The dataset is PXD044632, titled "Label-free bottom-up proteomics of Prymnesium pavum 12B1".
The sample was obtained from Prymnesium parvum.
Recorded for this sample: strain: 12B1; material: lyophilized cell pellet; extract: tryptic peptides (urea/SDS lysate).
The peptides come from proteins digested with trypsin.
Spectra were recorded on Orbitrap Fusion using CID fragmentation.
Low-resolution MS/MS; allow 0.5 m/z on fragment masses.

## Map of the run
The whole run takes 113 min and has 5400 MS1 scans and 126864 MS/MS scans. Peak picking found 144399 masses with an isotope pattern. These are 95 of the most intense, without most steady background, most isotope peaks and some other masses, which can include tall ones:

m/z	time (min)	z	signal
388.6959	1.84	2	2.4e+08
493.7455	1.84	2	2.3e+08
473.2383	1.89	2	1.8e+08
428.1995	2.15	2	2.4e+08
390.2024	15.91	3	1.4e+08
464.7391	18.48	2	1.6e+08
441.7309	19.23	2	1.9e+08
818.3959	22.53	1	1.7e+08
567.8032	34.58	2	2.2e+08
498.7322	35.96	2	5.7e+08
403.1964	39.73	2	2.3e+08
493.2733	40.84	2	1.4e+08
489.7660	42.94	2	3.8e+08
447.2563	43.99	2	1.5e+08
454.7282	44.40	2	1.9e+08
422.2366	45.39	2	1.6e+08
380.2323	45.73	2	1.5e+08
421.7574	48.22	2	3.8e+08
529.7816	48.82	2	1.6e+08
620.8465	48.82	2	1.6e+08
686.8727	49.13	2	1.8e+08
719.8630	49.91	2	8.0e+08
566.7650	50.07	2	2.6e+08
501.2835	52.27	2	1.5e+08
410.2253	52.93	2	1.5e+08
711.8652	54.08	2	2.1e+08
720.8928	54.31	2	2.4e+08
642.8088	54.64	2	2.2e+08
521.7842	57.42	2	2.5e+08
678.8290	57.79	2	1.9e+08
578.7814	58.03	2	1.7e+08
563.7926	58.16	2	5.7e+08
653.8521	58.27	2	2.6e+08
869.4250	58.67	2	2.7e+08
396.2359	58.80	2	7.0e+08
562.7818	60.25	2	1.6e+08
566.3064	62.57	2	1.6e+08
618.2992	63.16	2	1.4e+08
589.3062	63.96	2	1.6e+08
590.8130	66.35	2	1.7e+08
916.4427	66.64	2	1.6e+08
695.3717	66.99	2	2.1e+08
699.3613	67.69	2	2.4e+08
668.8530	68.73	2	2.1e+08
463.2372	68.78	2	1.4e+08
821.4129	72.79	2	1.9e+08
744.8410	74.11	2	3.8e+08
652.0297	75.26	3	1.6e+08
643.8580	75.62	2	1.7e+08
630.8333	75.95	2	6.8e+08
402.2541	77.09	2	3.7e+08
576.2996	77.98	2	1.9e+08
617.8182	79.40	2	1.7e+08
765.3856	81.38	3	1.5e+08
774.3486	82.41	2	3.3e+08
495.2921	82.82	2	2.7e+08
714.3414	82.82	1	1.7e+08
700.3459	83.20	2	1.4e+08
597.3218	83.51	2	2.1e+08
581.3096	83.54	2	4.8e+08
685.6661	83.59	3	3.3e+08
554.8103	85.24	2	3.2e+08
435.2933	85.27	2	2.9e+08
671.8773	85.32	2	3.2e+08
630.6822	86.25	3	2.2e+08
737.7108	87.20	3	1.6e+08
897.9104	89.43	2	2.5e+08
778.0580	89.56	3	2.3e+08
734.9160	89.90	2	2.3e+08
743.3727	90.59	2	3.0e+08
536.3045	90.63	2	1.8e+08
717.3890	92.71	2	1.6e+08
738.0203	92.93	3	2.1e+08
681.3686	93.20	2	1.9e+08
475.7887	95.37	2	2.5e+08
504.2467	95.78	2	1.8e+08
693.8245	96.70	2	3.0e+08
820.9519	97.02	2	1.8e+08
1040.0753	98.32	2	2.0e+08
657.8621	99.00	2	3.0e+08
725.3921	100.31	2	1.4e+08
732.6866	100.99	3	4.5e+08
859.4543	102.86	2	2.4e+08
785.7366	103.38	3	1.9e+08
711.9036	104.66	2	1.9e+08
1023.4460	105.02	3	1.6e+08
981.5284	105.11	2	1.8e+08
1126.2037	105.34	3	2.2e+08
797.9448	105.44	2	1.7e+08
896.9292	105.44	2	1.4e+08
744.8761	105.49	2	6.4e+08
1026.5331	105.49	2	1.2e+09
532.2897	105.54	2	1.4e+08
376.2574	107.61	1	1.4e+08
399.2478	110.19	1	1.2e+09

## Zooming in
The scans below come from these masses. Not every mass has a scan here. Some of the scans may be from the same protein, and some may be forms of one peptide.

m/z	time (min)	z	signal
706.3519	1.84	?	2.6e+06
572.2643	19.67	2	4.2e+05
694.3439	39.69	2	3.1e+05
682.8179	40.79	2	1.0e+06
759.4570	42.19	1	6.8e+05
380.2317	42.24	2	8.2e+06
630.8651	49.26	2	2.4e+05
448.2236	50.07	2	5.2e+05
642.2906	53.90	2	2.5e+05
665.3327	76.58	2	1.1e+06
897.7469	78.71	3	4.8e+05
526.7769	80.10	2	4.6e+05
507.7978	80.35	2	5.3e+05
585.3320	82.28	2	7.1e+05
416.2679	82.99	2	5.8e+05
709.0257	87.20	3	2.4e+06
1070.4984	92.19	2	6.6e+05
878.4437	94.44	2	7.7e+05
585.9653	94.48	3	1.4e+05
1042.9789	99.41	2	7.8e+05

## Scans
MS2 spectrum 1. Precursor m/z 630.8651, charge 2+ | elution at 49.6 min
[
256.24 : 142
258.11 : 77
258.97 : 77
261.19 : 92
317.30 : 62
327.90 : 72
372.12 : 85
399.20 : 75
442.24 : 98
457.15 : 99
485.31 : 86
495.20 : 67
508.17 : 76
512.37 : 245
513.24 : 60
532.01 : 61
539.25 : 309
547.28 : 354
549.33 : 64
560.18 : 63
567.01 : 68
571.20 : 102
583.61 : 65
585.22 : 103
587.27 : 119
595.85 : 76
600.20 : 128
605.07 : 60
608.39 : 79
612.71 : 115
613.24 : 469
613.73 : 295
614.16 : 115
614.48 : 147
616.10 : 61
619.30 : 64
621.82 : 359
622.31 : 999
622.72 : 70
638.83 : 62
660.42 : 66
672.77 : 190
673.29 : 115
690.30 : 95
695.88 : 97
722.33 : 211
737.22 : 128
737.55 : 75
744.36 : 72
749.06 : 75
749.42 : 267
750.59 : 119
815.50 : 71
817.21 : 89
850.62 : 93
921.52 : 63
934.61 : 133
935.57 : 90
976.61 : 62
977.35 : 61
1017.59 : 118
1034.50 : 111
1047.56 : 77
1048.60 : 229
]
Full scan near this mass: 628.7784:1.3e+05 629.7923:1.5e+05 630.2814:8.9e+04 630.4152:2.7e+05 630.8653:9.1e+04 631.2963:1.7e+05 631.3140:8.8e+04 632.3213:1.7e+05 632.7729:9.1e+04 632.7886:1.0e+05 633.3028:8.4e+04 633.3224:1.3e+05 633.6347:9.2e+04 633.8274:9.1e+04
Annotation: 256.24 = b3 | 442.24 = y4 | 495.20 = b6-NH3 | 512.37 = b6 | 513.24 = b6 isotope | 539.25 = y5 | 622.31 = p-H2O 2+ | 722.33 = b8 | 749.42 = y7 | 750.59 = y7 isotope | 934.61 = y9 | 935.57 = y9 isotope
First choice: AALAGQPLPPPTK - 99%

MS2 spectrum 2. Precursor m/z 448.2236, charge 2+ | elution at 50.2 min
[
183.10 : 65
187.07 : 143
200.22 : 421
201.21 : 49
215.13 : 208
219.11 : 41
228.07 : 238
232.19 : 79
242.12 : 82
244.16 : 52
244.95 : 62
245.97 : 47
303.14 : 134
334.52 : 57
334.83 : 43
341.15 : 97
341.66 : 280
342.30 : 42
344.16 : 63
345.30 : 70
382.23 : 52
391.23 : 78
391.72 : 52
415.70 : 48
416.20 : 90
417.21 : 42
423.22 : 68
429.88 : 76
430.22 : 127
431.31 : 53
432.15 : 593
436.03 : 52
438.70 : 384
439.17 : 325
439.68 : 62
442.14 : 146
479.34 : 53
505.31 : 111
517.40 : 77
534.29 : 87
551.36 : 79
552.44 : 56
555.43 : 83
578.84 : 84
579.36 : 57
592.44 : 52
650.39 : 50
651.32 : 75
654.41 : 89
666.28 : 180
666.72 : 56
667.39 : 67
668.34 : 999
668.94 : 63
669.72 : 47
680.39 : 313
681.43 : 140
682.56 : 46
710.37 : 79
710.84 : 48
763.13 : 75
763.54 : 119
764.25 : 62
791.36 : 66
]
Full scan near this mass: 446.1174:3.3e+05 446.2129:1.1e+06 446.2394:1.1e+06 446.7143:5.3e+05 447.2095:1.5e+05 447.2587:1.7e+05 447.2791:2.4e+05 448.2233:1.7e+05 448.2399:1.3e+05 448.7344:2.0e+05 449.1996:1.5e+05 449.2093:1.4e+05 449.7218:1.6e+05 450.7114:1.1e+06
Annotation: 200.22 = a2 | 215.13 = y2-NH3 | 228.07 = b2 | 232.19 = y2 | 345.30 = y3 | 439.17 = p-H2O 2+ | 505.31 = y4 | 534.29 = b4-NH3 | 551.36 = b4 | 651.32 = y5-NH3 | 668.34 = y5
First choice: NIYC(cam)IGR - 95%

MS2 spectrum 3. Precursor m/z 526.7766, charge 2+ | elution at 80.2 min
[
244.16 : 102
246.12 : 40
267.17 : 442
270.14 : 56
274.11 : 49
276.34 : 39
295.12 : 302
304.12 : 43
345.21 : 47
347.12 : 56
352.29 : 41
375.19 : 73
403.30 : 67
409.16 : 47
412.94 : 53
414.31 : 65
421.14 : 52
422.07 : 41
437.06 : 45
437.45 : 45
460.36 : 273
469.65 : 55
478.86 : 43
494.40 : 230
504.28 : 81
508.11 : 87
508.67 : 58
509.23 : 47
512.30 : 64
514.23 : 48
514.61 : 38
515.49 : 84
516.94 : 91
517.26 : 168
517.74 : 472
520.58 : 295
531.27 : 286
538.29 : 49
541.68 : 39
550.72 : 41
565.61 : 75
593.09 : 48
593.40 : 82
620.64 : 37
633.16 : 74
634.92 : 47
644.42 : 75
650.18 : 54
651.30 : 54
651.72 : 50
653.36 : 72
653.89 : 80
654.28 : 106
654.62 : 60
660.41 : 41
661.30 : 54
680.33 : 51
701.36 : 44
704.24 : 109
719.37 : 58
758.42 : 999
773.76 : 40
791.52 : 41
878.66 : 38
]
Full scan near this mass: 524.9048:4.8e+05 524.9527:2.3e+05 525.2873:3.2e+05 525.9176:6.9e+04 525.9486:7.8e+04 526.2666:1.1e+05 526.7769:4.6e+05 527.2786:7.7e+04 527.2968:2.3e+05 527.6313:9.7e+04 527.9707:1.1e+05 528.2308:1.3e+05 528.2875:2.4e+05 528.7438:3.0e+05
Annotation: 267.17 = a2 | 295.12 = b2 | 304.12 = y2 | 352.29 = b3 | 403.30 = y3 | 409.16 = b4 | 460.36 = y4 | 494.40 = a5 | 504.28 = b5-H2O | 517.74 = p-H2O 2+ | 531.27 = y5 | 593.40 = b6 | 644.42 = y6 | 701.36 = y7 | 758.42 = y8
First choice: FFGGLAGVER - 99%

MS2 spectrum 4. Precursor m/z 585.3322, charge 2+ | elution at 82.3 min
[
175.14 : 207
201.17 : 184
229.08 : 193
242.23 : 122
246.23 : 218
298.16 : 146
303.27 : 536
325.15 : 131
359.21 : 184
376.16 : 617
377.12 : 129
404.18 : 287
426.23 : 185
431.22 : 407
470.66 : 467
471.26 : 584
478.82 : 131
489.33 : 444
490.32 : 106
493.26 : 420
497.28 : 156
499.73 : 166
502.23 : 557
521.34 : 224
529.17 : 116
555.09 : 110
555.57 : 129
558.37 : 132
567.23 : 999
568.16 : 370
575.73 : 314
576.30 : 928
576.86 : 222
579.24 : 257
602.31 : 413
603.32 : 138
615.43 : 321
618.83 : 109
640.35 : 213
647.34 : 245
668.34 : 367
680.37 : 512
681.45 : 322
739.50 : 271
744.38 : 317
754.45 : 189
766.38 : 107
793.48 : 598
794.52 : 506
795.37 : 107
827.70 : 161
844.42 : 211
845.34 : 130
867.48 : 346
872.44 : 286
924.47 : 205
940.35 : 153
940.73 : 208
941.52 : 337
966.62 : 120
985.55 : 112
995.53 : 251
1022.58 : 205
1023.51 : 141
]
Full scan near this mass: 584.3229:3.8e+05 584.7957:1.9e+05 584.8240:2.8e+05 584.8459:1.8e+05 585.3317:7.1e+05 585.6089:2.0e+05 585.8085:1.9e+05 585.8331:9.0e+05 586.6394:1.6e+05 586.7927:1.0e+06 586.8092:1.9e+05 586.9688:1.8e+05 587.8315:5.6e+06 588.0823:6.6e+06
Annotation: 175.14 = y1 | 229.08 = y2-NH3 | 246.23 = y2 | 298.16 = b3 | 303.27 = y3 | 426.23 = b4 | 431.22 = y4 | 493.26 = y9 2+ | 502.23 = y5 | 576.30 = p-H2O 2+ | 615.43 = y6 | 640.35 = a6 | 668.34 = b6 | 739.50 = b7 | 744.38 = y7 | 867.48 = b8 | 872.44 = y8 | 924.47 = b9 | 985.55 = y9 | 995.53 = b10
First choice: ALLQELAQGAR - 99%

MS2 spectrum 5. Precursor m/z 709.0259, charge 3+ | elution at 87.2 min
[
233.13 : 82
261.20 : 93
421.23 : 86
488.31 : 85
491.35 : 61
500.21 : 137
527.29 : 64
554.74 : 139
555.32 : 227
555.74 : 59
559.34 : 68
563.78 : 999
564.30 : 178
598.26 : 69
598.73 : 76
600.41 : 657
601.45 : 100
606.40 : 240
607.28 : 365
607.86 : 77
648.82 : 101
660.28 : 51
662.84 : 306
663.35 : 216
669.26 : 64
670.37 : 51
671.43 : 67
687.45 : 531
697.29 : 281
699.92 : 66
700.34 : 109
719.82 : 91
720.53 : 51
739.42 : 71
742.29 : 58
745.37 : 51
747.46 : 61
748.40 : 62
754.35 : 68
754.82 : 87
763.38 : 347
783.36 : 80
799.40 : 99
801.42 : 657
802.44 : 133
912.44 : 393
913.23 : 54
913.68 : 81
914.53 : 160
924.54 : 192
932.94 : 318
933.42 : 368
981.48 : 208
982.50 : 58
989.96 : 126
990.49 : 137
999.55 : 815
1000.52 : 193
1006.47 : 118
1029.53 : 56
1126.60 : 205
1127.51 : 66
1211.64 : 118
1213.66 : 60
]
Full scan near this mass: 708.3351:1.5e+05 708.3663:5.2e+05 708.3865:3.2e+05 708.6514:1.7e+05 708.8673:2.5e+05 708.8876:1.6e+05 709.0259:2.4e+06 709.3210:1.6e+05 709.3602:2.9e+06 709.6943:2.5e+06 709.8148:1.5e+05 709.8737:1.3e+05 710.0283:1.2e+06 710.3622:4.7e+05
Annotation: 233.13 = a2 | 261.20 = b2 | 421.23 = b3 | 491.35 = b9-H2O 2+ | 500.21 = b9 2+ | 563.78 = y10 2+ | 600.41 = y5 | 601.45 = y5 isotope | 606.40 = b11 2+ | 607.28 = y11 2+ | 662.84 = b12 2+ | 671.43 = b5 | 687.45 = y6 | 719.82 = b13 2+ | 742.29 = b6 | 763.38 = b14 2+ | 783.36 = y7-H2O | 799.40 = b7 | 801.42 = y7 | 802.44 = y7 isotope | 912.44 = b8 | 914.53 = y8 | 932.94 = y17 2+ | 989.96 = b18 2+ | 999.55 = b9 | 1000.52 = b9 isotope | 1006.47 = y18 2+ | 1029.53 = y9 | 1126.60 = y10 | 1127.51 = y10 isotope | 1211.64 = b11 | 1213.66 = y11
First choice: IFC(cam)IHAGLSPDLNSPDQIK - 99%

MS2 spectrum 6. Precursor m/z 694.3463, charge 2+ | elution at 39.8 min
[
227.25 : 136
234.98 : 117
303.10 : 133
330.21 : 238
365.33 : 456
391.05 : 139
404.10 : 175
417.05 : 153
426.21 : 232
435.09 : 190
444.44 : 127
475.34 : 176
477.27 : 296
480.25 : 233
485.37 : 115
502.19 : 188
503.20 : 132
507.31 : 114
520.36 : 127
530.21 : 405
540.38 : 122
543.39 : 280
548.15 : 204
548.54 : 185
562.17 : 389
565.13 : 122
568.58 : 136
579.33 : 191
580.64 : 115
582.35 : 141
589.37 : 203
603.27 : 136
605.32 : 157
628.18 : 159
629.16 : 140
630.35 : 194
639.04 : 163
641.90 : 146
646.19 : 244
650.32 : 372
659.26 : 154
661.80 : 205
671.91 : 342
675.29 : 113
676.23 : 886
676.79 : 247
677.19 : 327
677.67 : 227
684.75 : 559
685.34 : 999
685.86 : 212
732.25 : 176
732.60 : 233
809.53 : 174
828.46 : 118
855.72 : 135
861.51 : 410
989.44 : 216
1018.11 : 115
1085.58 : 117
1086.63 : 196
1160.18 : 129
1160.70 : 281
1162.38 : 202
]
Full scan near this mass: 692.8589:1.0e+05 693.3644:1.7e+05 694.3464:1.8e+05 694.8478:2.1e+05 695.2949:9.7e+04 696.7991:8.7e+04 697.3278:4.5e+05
Annotation: 303.10 = y2 | 404.10 = y3 | 475.34 = y4 | 562.17 = y5 | 675.29 = y6 | 685.34 = p-H2O 2+ | 732.60 = y7 | 809.53 = b8-NH3 | 861.51 = y8 | 989.44 = y9 | 1085.58 = b11 | 1160.70 = y11
First choice: NLGNQEGLSATQR - 99%

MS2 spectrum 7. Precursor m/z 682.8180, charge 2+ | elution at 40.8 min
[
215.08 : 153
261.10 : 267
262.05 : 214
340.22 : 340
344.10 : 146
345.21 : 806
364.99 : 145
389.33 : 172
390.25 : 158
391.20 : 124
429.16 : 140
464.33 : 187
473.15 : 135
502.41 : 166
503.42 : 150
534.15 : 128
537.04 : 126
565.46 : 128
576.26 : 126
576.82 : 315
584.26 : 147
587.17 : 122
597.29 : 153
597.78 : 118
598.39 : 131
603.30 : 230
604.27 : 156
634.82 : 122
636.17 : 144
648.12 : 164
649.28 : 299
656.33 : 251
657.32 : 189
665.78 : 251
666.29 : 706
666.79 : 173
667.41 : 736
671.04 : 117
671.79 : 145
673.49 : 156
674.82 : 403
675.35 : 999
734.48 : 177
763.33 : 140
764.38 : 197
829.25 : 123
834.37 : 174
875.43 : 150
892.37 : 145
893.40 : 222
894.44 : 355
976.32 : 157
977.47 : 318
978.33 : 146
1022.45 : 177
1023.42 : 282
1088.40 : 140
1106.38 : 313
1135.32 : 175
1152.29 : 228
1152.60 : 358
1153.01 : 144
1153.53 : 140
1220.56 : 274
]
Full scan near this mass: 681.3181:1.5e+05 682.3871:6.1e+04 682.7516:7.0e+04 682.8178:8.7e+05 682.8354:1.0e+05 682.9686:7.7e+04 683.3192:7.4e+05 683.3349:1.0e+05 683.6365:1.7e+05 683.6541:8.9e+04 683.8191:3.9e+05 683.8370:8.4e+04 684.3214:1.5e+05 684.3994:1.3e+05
Annotation: 215.08 = b2 | 261.10 = y2 | 344.10 = b3 | 389.33 = y3 | 473.15 = b4 | 502.41 = y4 | 603.30 = y5 | 875.43 = y7-NH3 | 892.37 = y7 | 976.32 = b8
First choice: TLEEC(cam)ETLQNK - 90%

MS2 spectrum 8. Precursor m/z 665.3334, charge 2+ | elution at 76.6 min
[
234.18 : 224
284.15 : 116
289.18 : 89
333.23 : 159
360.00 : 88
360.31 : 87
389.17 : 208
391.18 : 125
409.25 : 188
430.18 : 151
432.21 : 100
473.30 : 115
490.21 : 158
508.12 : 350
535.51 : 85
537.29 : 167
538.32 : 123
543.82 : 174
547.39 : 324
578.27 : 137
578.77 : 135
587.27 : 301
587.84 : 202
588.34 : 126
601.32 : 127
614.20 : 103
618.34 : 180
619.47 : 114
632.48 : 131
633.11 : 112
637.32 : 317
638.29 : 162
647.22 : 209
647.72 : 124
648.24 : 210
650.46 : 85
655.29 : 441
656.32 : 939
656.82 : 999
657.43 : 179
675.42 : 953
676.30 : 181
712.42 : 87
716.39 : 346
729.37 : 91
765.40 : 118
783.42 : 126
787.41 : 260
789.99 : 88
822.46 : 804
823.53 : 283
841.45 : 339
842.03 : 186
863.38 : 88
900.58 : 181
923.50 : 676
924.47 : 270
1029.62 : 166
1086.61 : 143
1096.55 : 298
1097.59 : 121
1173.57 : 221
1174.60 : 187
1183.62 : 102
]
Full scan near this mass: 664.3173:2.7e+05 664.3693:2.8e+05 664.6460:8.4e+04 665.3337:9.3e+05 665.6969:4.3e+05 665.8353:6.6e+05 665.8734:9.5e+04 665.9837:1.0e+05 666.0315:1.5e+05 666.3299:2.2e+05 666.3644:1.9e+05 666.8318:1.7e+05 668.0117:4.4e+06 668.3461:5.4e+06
Annotation: 234.18 = y2 | 333.23 = y3 | 389.17 = b4-H2O | 432.21 = y4 | 490.21 = b5-H2O | 508.12 = b5 | 543.82 = y10 2+ | 547.39 = y5 | 587.27 = y11 2+ | 601.32 = y6-NH3 | 618.34 = y6 | 637.32 = b6-H2O or y12 2+ | 655.29 = b6 | 656.82 = p-H2O 2+ | 675.42 = y7 | 676.30 = y7 isotope | 712.42 = b7 | 765.40 = b8-H2O | 783.42 = b8 | 822.46 = y8 | 823.53 = y8 isotope | 923.50 = y9 | 924.47 = y9 isotope | 1086.61 = y10 | 1096.55 = b11 | 1097.59 = b11 isotope | 1173.57 = y11 | 1174.60 = y11 isotope | 1183.62 = b12
First choice: GVSYTFGADVVSK - 99%

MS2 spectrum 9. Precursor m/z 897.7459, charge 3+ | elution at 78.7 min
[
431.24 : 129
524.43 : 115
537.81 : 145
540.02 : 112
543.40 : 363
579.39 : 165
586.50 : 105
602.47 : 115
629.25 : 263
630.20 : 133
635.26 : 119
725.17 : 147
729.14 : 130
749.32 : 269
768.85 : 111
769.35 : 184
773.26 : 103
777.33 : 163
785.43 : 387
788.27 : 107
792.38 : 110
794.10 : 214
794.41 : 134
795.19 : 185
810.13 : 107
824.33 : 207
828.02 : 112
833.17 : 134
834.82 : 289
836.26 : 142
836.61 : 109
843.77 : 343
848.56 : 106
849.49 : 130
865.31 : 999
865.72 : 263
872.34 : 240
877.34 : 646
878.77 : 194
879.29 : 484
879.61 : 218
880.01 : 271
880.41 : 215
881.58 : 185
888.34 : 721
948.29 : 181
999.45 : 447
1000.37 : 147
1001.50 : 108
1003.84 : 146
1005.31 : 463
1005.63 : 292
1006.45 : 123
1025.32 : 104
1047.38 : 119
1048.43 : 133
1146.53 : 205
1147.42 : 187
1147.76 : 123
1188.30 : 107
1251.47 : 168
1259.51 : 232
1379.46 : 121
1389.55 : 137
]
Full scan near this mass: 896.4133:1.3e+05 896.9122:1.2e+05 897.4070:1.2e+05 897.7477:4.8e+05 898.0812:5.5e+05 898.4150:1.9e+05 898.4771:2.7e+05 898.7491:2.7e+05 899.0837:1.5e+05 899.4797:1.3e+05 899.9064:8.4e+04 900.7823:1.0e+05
Annotation: 785.43 = b16-H2O 2+ | 794.41 = b16 2+ | 843.77 = b17 2+ | 872.34 = b18 2+ | 877.34 = y8 | 879.29 = y18 2+ | 948.29 = y9 | 1005.31 = y10 | 1259.51 = b12
First choice: NVGSMDKSDPEVGTGLVGAPAC(cam)GDVMK - 60%

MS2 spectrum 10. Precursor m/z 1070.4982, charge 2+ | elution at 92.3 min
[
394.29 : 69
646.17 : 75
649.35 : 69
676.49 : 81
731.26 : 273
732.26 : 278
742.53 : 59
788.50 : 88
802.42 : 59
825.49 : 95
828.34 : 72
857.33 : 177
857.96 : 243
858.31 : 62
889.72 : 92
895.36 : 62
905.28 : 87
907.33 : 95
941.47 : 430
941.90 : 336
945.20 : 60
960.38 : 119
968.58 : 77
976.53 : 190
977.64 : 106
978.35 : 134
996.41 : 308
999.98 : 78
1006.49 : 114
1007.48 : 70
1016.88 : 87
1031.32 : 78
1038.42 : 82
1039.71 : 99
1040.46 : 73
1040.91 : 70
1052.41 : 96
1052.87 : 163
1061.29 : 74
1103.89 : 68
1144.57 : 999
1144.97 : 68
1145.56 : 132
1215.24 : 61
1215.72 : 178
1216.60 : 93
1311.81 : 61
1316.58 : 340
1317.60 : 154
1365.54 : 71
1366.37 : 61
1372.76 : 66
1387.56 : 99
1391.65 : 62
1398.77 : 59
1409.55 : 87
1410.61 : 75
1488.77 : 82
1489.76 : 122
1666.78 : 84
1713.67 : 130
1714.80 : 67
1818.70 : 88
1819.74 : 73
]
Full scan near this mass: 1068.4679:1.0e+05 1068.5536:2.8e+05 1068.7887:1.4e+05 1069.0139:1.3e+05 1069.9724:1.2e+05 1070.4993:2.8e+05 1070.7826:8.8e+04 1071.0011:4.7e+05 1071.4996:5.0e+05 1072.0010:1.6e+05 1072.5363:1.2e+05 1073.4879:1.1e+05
Annotation: 742.53 = y6 | 857.33 = y16 2+ | 905.28 = y7 | 907.33 = b9-H2O | 941.47 = y18 2+ | 968.58 = a10 | 976.53 = y8 | 977.64 = y8 isotope | 978.35 = b10-H2O | 996.41 = b10 | 1144.57 = y10 | 1215.72 = y11 | 1216.60 = y11 isotope | 1316.58 = y12 | 1317.60 = y12 isotope | 1387.56 = y13 | 1398.77 = b14 | 1488.77 = y14 | 1713.67 = y16 | 1714.80 = y16 isotope | 1818.70 = b18 | 1819.74 = b18 isotope
First choice: EEPAPQTATAPAAYSAFDFR - 99%

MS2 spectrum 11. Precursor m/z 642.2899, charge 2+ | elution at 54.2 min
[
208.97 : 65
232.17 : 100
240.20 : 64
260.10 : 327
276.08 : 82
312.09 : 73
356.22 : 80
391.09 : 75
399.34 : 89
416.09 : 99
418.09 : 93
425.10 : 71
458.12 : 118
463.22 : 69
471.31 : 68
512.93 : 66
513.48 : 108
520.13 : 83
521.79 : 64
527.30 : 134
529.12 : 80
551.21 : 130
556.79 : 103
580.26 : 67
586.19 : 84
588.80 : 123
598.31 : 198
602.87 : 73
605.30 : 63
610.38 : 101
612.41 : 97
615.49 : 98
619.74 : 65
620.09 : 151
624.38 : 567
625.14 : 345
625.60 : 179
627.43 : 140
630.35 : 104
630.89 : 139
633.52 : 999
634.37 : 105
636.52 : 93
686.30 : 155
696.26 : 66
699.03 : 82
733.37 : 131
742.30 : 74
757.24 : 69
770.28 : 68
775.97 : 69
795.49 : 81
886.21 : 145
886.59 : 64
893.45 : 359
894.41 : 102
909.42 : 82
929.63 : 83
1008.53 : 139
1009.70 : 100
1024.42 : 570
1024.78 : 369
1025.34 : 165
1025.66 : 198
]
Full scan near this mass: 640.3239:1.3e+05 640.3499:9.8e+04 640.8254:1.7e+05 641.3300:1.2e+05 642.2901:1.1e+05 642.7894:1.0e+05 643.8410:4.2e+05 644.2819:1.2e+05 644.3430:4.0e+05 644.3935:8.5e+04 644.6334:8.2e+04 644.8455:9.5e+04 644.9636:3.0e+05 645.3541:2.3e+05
Annotation: 232.17 = a2 | 260.10 = b2 | 276.08 = y2 | 391.09 = b3 | 471.31 = y4-NH3 | 512.93 = y9 2+ | 551.21 = b4 | 633.52 = p-H2O 2+ | 733.37 = y7 | 893.45 = y8 | 894.41 = y8 isotope | 909.42 = b8 | 1008.53 = b9 | 1009.70 = b9 isotope | 1024.42 = y9
First choice: MQMC(cam)SSALVEK - 70%

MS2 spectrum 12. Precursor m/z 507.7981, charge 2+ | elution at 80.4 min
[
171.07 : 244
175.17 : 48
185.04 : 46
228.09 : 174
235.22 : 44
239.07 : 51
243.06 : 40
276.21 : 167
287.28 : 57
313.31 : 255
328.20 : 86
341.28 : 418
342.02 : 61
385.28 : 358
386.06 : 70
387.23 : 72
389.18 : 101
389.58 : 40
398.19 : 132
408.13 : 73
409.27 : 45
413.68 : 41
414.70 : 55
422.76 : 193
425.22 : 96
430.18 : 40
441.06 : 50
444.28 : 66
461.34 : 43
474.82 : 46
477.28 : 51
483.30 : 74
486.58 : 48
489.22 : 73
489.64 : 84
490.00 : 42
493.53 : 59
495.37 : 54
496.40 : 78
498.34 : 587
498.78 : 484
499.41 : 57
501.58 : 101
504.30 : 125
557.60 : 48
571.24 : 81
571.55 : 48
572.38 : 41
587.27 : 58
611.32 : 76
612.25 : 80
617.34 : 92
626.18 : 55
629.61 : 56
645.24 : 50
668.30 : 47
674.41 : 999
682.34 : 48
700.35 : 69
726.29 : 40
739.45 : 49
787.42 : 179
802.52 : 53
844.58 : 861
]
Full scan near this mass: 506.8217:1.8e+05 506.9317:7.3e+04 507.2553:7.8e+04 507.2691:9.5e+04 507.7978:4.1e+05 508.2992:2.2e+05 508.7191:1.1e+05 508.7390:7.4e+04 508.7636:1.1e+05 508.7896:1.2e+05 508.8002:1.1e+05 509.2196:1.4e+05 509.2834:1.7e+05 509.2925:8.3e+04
Annotation: 171.07 = b2 | 175.17 = y1 | 228.09 = b3 | 276.21 = y2 | 313.31 = a4 | 341.28 = b4 | 385.28 = y7-H2O 2+ | 389.18 = y3 | 398.19 = b5 | 422.76 = y8 2+ | 483.30 = a6 | 498.34 = p-H2O 2+ | 504.30 = y4 | 617.34 = y5 | 674.41 = y6 | 739.45 = b8 | 787.42 = y7 | 844.58 = y8
First choice: AVGLGLDLTR - 99%

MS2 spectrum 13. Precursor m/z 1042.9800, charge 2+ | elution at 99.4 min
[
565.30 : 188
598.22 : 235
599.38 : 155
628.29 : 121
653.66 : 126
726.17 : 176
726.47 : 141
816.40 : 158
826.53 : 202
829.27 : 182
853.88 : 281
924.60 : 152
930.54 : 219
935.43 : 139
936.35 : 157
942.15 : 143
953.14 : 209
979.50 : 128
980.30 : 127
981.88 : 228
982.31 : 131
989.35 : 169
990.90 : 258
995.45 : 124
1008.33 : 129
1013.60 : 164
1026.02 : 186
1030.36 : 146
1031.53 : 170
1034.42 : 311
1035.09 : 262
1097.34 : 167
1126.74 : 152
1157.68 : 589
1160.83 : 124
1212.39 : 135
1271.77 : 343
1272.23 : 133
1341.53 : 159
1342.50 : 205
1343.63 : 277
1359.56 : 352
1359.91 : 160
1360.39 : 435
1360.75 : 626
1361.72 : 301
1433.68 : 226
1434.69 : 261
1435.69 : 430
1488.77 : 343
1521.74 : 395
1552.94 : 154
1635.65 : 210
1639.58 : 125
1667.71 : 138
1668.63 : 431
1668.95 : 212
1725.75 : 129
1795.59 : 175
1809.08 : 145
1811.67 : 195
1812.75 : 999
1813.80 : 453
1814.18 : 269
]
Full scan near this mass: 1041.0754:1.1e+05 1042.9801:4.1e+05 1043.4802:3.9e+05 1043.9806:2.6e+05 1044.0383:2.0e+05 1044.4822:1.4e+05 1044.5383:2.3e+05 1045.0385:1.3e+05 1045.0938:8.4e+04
Annotation: 565.30 = y6 | 598.22 = b5 | 726.17 = b6 | 1034.42 = p-H2O 2+ | 1341.53 = y13-H2O | 1342.50 = y13-NH3 | 1359.56 = y13 | 1433.68 = b12 | 1667.71 = b14 | 1811.67 = b16
First choice: SEYAFKPGLNYYSFGSPAS - 99%

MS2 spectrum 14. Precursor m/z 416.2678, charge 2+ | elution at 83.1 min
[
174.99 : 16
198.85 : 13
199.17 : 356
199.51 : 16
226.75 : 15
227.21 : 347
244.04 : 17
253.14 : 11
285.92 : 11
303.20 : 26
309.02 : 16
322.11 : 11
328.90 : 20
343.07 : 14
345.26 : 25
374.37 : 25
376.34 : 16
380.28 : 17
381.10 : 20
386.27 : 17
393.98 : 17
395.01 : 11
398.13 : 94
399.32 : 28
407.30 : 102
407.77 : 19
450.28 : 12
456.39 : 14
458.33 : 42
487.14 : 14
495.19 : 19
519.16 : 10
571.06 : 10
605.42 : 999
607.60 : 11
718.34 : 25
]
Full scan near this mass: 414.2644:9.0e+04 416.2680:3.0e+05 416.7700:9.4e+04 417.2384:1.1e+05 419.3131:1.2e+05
Annotation: 199.17 = a2 | 227.21 = b2 | 303.20 = y5 2+ | 345.26 = y3 | 374.37 = b3 | 407.30 = p-H2O 2+ | 458.33 = y4 | 605.42 = y5 | 718.34 = y6
First choice: LLFLTPK - 98%

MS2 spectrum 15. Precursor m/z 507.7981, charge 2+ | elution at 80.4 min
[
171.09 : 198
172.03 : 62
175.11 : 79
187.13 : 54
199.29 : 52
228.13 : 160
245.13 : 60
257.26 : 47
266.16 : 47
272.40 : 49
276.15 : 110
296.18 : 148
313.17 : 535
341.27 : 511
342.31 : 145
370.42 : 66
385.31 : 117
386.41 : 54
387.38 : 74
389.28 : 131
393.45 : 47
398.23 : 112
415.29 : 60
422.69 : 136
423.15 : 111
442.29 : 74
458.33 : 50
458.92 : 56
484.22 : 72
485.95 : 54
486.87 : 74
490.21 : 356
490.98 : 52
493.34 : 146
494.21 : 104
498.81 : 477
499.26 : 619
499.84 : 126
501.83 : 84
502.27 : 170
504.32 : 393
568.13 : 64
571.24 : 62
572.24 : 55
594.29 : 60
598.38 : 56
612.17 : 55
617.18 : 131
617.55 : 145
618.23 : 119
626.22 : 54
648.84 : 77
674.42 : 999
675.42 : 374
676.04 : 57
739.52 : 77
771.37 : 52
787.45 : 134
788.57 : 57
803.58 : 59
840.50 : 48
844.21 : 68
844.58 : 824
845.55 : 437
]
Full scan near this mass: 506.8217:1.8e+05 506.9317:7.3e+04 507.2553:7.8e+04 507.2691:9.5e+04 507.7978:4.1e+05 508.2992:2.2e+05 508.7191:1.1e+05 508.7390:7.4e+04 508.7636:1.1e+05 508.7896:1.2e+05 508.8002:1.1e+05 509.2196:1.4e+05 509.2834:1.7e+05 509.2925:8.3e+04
Same precursor as scan 12 and at about the same time. Recurring here: scan 12's y2, y3, y4, y5, y6, y7, y8 and y8 2+.
Annotation: 171.09 = b2 | 175.11 = y1 | 228.13 = b3 | 276.15 = y2 | 341.27 = b4 | 385.31 = y7-H2O 2+ | 389.28 = y3 | 398.23 = b5 | 422.69 = y8 2+ | 493.34 = b6-H2O | 499.26 = p-H2O 2+ | 504.32 = y4 | 598.38 = a7 | 617.55 = y5 | 674.42 = y6 | 675.42 = y6 isotope | 739.52 = b8 | 787.45 = y7 | 788.57 = y7 isotope | 840.50 = b9 | 844.58 = y8 | 845.55 = y8 isotope
First choice: AVGLGLDLTR - 99%

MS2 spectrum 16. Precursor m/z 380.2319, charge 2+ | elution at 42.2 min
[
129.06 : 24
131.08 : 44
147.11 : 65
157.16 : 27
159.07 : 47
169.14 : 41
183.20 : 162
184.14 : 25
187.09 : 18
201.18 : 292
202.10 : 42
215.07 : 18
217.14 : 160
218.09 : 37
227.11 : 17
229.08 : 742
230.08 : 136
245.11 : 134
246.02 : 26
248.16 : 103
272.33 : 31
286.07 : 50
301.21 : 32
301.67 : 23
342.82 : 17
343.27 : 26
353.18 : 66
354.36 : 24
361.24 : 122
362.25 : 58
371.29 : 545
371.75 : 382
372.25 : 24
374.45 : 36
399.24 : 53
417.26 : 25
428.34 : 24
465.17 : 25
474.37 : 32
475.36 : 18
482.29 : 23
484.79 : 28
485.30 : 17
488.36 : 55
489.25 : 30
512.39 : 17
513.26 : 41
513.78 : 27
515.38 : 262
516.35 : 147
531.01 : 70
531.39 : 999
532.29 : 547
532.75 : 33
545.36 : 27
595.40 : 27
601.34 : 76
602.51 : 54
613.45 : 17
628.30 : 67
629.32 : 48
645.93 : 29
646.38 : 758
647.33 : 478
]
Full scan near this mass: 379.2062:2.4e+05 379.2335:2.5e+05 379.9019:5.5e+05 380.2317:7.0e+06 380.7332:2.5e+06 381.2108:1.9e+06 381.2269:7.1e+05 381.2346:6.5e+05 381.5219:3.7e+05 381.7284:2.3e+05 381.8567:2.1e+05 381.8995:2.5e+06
Annotation: 129.06 = y1-H2O | 147.11 = y1 | 201.18 = a2 | 229.08 = b2 | 248.16 = y2 | 286.07 = b3 | 343.27 = y3-H2O | 361.24 = y3 | 371.29 = p-H2O 2+ | 399.24 = b4 | 474.37 = y4 | 512.39 = b5 | 531.39 = y5 | 595.40 = b6-H2O | 613.45 = b6 | 646.38 = y6
First choice: IDGLITK - 99%

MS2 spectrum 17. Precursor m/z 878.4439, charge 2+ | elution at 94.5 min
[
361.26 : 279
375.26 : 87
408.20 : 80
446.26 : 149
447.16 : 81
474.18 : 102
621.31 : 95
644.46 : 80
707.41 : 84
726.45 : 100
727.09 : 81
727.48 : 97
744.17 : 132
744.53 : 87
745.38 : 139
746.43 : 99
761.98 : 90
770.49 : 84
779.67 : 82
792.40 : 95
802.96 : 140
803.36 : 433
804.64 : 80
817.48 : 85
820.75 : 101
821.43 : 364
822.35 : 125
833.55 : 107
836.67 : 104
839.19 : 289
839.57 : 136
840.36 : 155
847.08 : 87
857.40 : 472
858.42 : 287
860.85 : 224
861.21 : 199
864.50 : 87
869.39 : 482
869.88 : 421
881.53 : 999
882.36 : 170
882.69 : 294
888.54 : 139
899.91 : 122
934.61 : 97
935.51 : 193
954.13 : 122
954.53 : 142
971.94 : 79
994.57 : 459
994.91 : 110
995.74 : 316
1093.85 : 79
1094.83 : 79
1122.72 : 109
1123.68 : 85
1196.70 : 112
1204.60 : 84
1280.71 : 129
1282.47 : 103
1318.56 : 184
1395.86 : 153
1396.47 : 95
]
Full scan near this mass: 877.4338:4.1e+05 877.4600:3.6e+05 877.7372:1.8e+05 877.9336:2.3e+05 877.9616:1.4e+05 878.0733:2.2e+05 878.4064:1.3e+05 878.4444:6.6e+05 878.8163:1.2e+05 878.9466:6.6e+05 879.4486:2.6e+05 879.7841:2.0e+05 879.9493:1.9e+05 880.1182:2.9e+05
Annotation: 361.26 = b4 or y3 | 621.31 = y5 | 745.38 = b8-NH3 | 857.40 = b9-H2O | 864.50 = y7-NH3 | 869.39 = p-H2O 2+ | 881.53 = y7 | 882.36 = y7 isotope | 954.53 = b10-H2O | 994.57 = y8 | 1122.72 = y9 | 1123.68 = y9 isotope | 1280.71 = y11 | 1395.86 = y12
First choice: ATSTDGTQIPYFIVSR - 99%

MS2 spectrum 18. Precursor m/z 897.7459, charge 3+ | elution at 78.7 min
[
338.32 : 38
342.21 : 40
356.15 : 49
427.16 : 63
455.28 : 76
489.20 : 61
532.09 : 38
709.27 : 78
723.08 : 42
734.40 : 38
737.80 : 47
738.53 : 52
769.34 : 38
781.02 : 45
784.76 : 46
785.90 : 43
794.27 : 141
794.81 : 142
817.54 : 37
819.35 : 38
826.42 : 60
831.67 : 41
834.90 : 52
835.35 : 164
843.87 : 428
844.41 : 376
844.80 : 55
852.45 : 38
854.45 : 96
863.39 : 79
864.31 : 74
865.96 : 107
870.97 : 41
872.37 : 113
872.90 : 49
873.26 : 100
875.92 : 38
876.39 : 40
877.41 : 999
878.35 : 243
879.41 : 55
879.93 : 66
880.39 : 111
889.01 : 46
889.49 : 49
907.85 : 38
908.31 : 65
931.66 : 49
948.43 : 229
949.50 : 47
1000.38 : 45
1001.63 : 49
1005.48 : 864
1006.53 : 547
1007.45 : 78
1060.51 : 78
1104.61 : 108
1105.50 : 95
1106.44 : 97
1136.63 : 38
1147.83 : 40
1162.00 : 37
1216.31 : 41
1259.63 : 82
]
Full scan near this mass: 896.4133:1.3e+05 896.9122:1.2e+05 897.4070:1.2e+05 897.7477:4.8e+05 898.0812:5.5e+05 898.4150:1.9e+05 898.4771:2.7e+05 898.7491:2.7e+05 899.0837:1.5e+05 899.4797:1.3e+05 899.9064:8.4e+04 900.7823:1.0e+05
Annotation: 489.20 = b5 | 737.80 = b15 2+ | 794.81 = b16 2+ | 819.35 = b8 | 835.35 = b17-H2O 2+ or b17-NH3 2+ | 843.87 = b17 2+ | 872.37 = b18 2+ | 877.41 = y8 | 878.35 = y8 isotope | 948.43 = y9 | 949.50 = y9 isotope | 1005.48 = y10 | 1006.53 = y10 isotope | 1104.61 = y11 | 1105.50 = y11 isotope | 1259.63 = b12
First choice: NVGSMDKSDPEVGTGLVGAPAC(cam)GDVMK - 90%

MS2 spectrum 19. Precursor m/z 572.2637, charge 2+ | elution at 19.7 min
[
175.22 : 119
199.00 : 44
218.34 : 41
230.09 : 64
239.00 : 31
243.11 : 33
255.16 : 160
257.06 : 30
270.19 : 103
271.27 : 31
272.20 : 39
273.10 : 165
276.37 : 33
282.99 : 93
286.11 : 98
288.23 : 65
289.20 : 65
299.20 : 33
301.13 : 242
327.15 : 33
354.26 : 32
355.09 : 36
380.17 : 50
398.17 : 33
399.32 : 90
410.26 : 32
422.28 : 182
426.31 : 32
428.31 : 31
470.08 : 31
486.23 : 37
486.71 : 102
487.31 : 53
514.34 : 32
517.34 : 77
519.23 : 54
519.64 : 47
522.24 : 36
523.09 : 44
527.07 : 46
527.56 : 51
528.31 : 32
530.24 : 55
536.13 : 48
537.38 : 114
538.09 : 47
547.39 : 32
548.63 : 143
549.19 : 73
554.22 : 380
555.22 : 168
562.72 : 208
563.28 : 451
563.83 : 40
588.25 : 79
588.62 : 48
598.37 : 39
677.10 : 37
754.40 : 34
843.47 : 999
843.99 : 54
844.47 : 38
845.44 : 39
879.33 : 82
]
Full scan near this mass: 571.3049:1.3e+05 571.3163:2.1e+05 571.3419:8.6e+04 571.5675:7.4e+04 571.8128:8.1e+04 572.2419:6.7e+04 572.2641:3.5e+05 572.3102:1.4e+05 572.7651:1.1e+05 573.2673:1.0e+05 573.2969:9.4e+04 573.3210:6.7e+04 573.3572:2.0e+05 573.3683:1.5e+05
Annotation: 218.34 = y2 | 230.09 = b3 | 272.20 = y3-NH3 | 273.10 = a4 | 282.99 = b4-H2O | 301.13 = b4 | 380.17 = b5-H2O | 398.17 = b5 | 422.28 = y9 2+ | 486.71 = y11 2+ | 563.28 = p-H2O 2+ | 598.37 = b7 | 843.47 = y9
First choice: GDGAPAEDAAAAK - 99%

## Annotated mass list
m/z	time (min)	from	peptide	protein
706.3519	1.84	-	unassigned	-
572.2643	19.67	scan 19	GDGAPAEDAAAAK	PPM-type phosphatase domain-containing protein (A0AB34JUR5)
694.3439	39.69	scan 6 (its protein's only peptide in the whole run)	NLGNQEGLSATQR	Small EDRK-rich factor-like N-terminal domain-containing protein (A0AB34J0Q3) (rests on one peptide)
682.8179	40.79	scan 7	TLEEC(cam)ETLQNK	Iron-sulfur cluster assembly protein (A0AB34J8W4)
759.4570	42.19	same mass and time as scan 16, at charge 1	IDGLITK	Serine/threonine-protein phosphatase (A0AB34K6N6)
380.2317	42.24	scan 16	IDGLITK	Serine/threonine-protein phosphatase (A0AB34K6N6)
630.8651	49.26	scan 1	AALAGQPLPPPTK	Glutathione peroxidase (A0AB34K4C0)
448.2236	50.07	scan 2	NIYC(cam)IGR	Fumarylacetoacetase-like C-terminal domain-containing protein (A0AB34JEY0)
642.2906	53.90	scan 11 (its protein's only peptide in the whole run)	MQMC(cam)SSALVEK (uncertain)	Glycosyltransferase family 92 protein (A0AB34J7H0), if the peptide is right (rests on one peptide)
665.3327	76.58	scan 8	GVSYTFGADVVSK	Serine/threonine-protein phosphatase (A0AB34K6N6)
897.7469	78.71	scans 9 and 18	NVGSMDKSDPEVGTGLVGAPAC(cam)GDVMK	Iron-sulfur cluster assembly protein (A0AB34J8W4)
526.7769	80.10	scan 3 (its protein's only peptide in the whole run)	FFGGLAGVER	Methyltransferase type 11 domain-containing protein (A0AB34J132) (rests on one peptide)
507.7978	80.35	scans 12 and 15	AVGLGLDLTR	Fumarylacetoacetase-like C-terminal domain-containing protein (A0AB34JEY0)
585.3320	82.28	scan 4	ALLQELAQGAR	PPM-type phosphatase domain-containing protein (A0AB34JUR5)
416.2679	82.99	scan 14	LLFLTPK	Phospholipid/glycerol acyltransferase domain-containing protein (A0AB34JZN5)
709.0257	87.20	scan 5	IFC(cam)IHAGLSPDLNSPDQIK	Serine/threonine-protein phosphatase (A0AB34K6N6)
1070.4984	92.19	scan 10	EEPAPQTATAPAAYSAFDFR	Glutathione peroxidase (A0AB34K4C0)
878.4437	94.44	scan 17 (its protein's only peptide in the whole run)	ATSTDGTQIPYFIVSR	Prolyl endopeptidase (A0AB34KAI9) (rests on one peptide)
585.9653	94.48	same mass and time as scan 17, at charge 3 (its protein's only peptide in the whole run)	ATSTDGTQIPYFIVSR	Prolyl endopeptidase (A0AB34KAI9) (rests on one peptide)
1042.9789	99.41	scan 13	SEYAFKPGLNYYSFGSPAS	Glutathione peroxidase (A0AB34K4C0)

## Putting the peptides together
- Scans 1, 10 and 13: 3 peptides of Glutathione peroxidase (AB1Y20_000335, A0AB34K4C0). These scans cover residues 67-86, 238-250 and 266-284 of its 284 residues.
- Scans 2, 12 and 15: 2 peptides of Fumarylacetoacetase-like C-terminal domain-containing protein (AB1Y20_023660, A0AB34JEY0). These scans cover residues 101-107 and 181-190 of its 306 residues.
- Scans 4 and 19: 2 peptides of PPM-type phosphatase domain-containing protein (AB1Y20_019326, A0AB34JUR5). These scans cover residues 90-102 and 132-142 of its 338 residues.
- Scans 5, 8 and 16: 3 peptides of Serine/threonine-protein phosphatase (AB1Y20_009708, A0AB34K6N6). These scans cover residues 39-45, 199-217 and 252-264 of its 349 residues.
- Scans 7 and 18: 2 peptides of Iron-sulfur cluster assembly protein (AB1Y20_004087, A0AB34J8W4). These scans cover residues 37-63 and 102-112 of its 160 residues. Scan 9 may belong here too.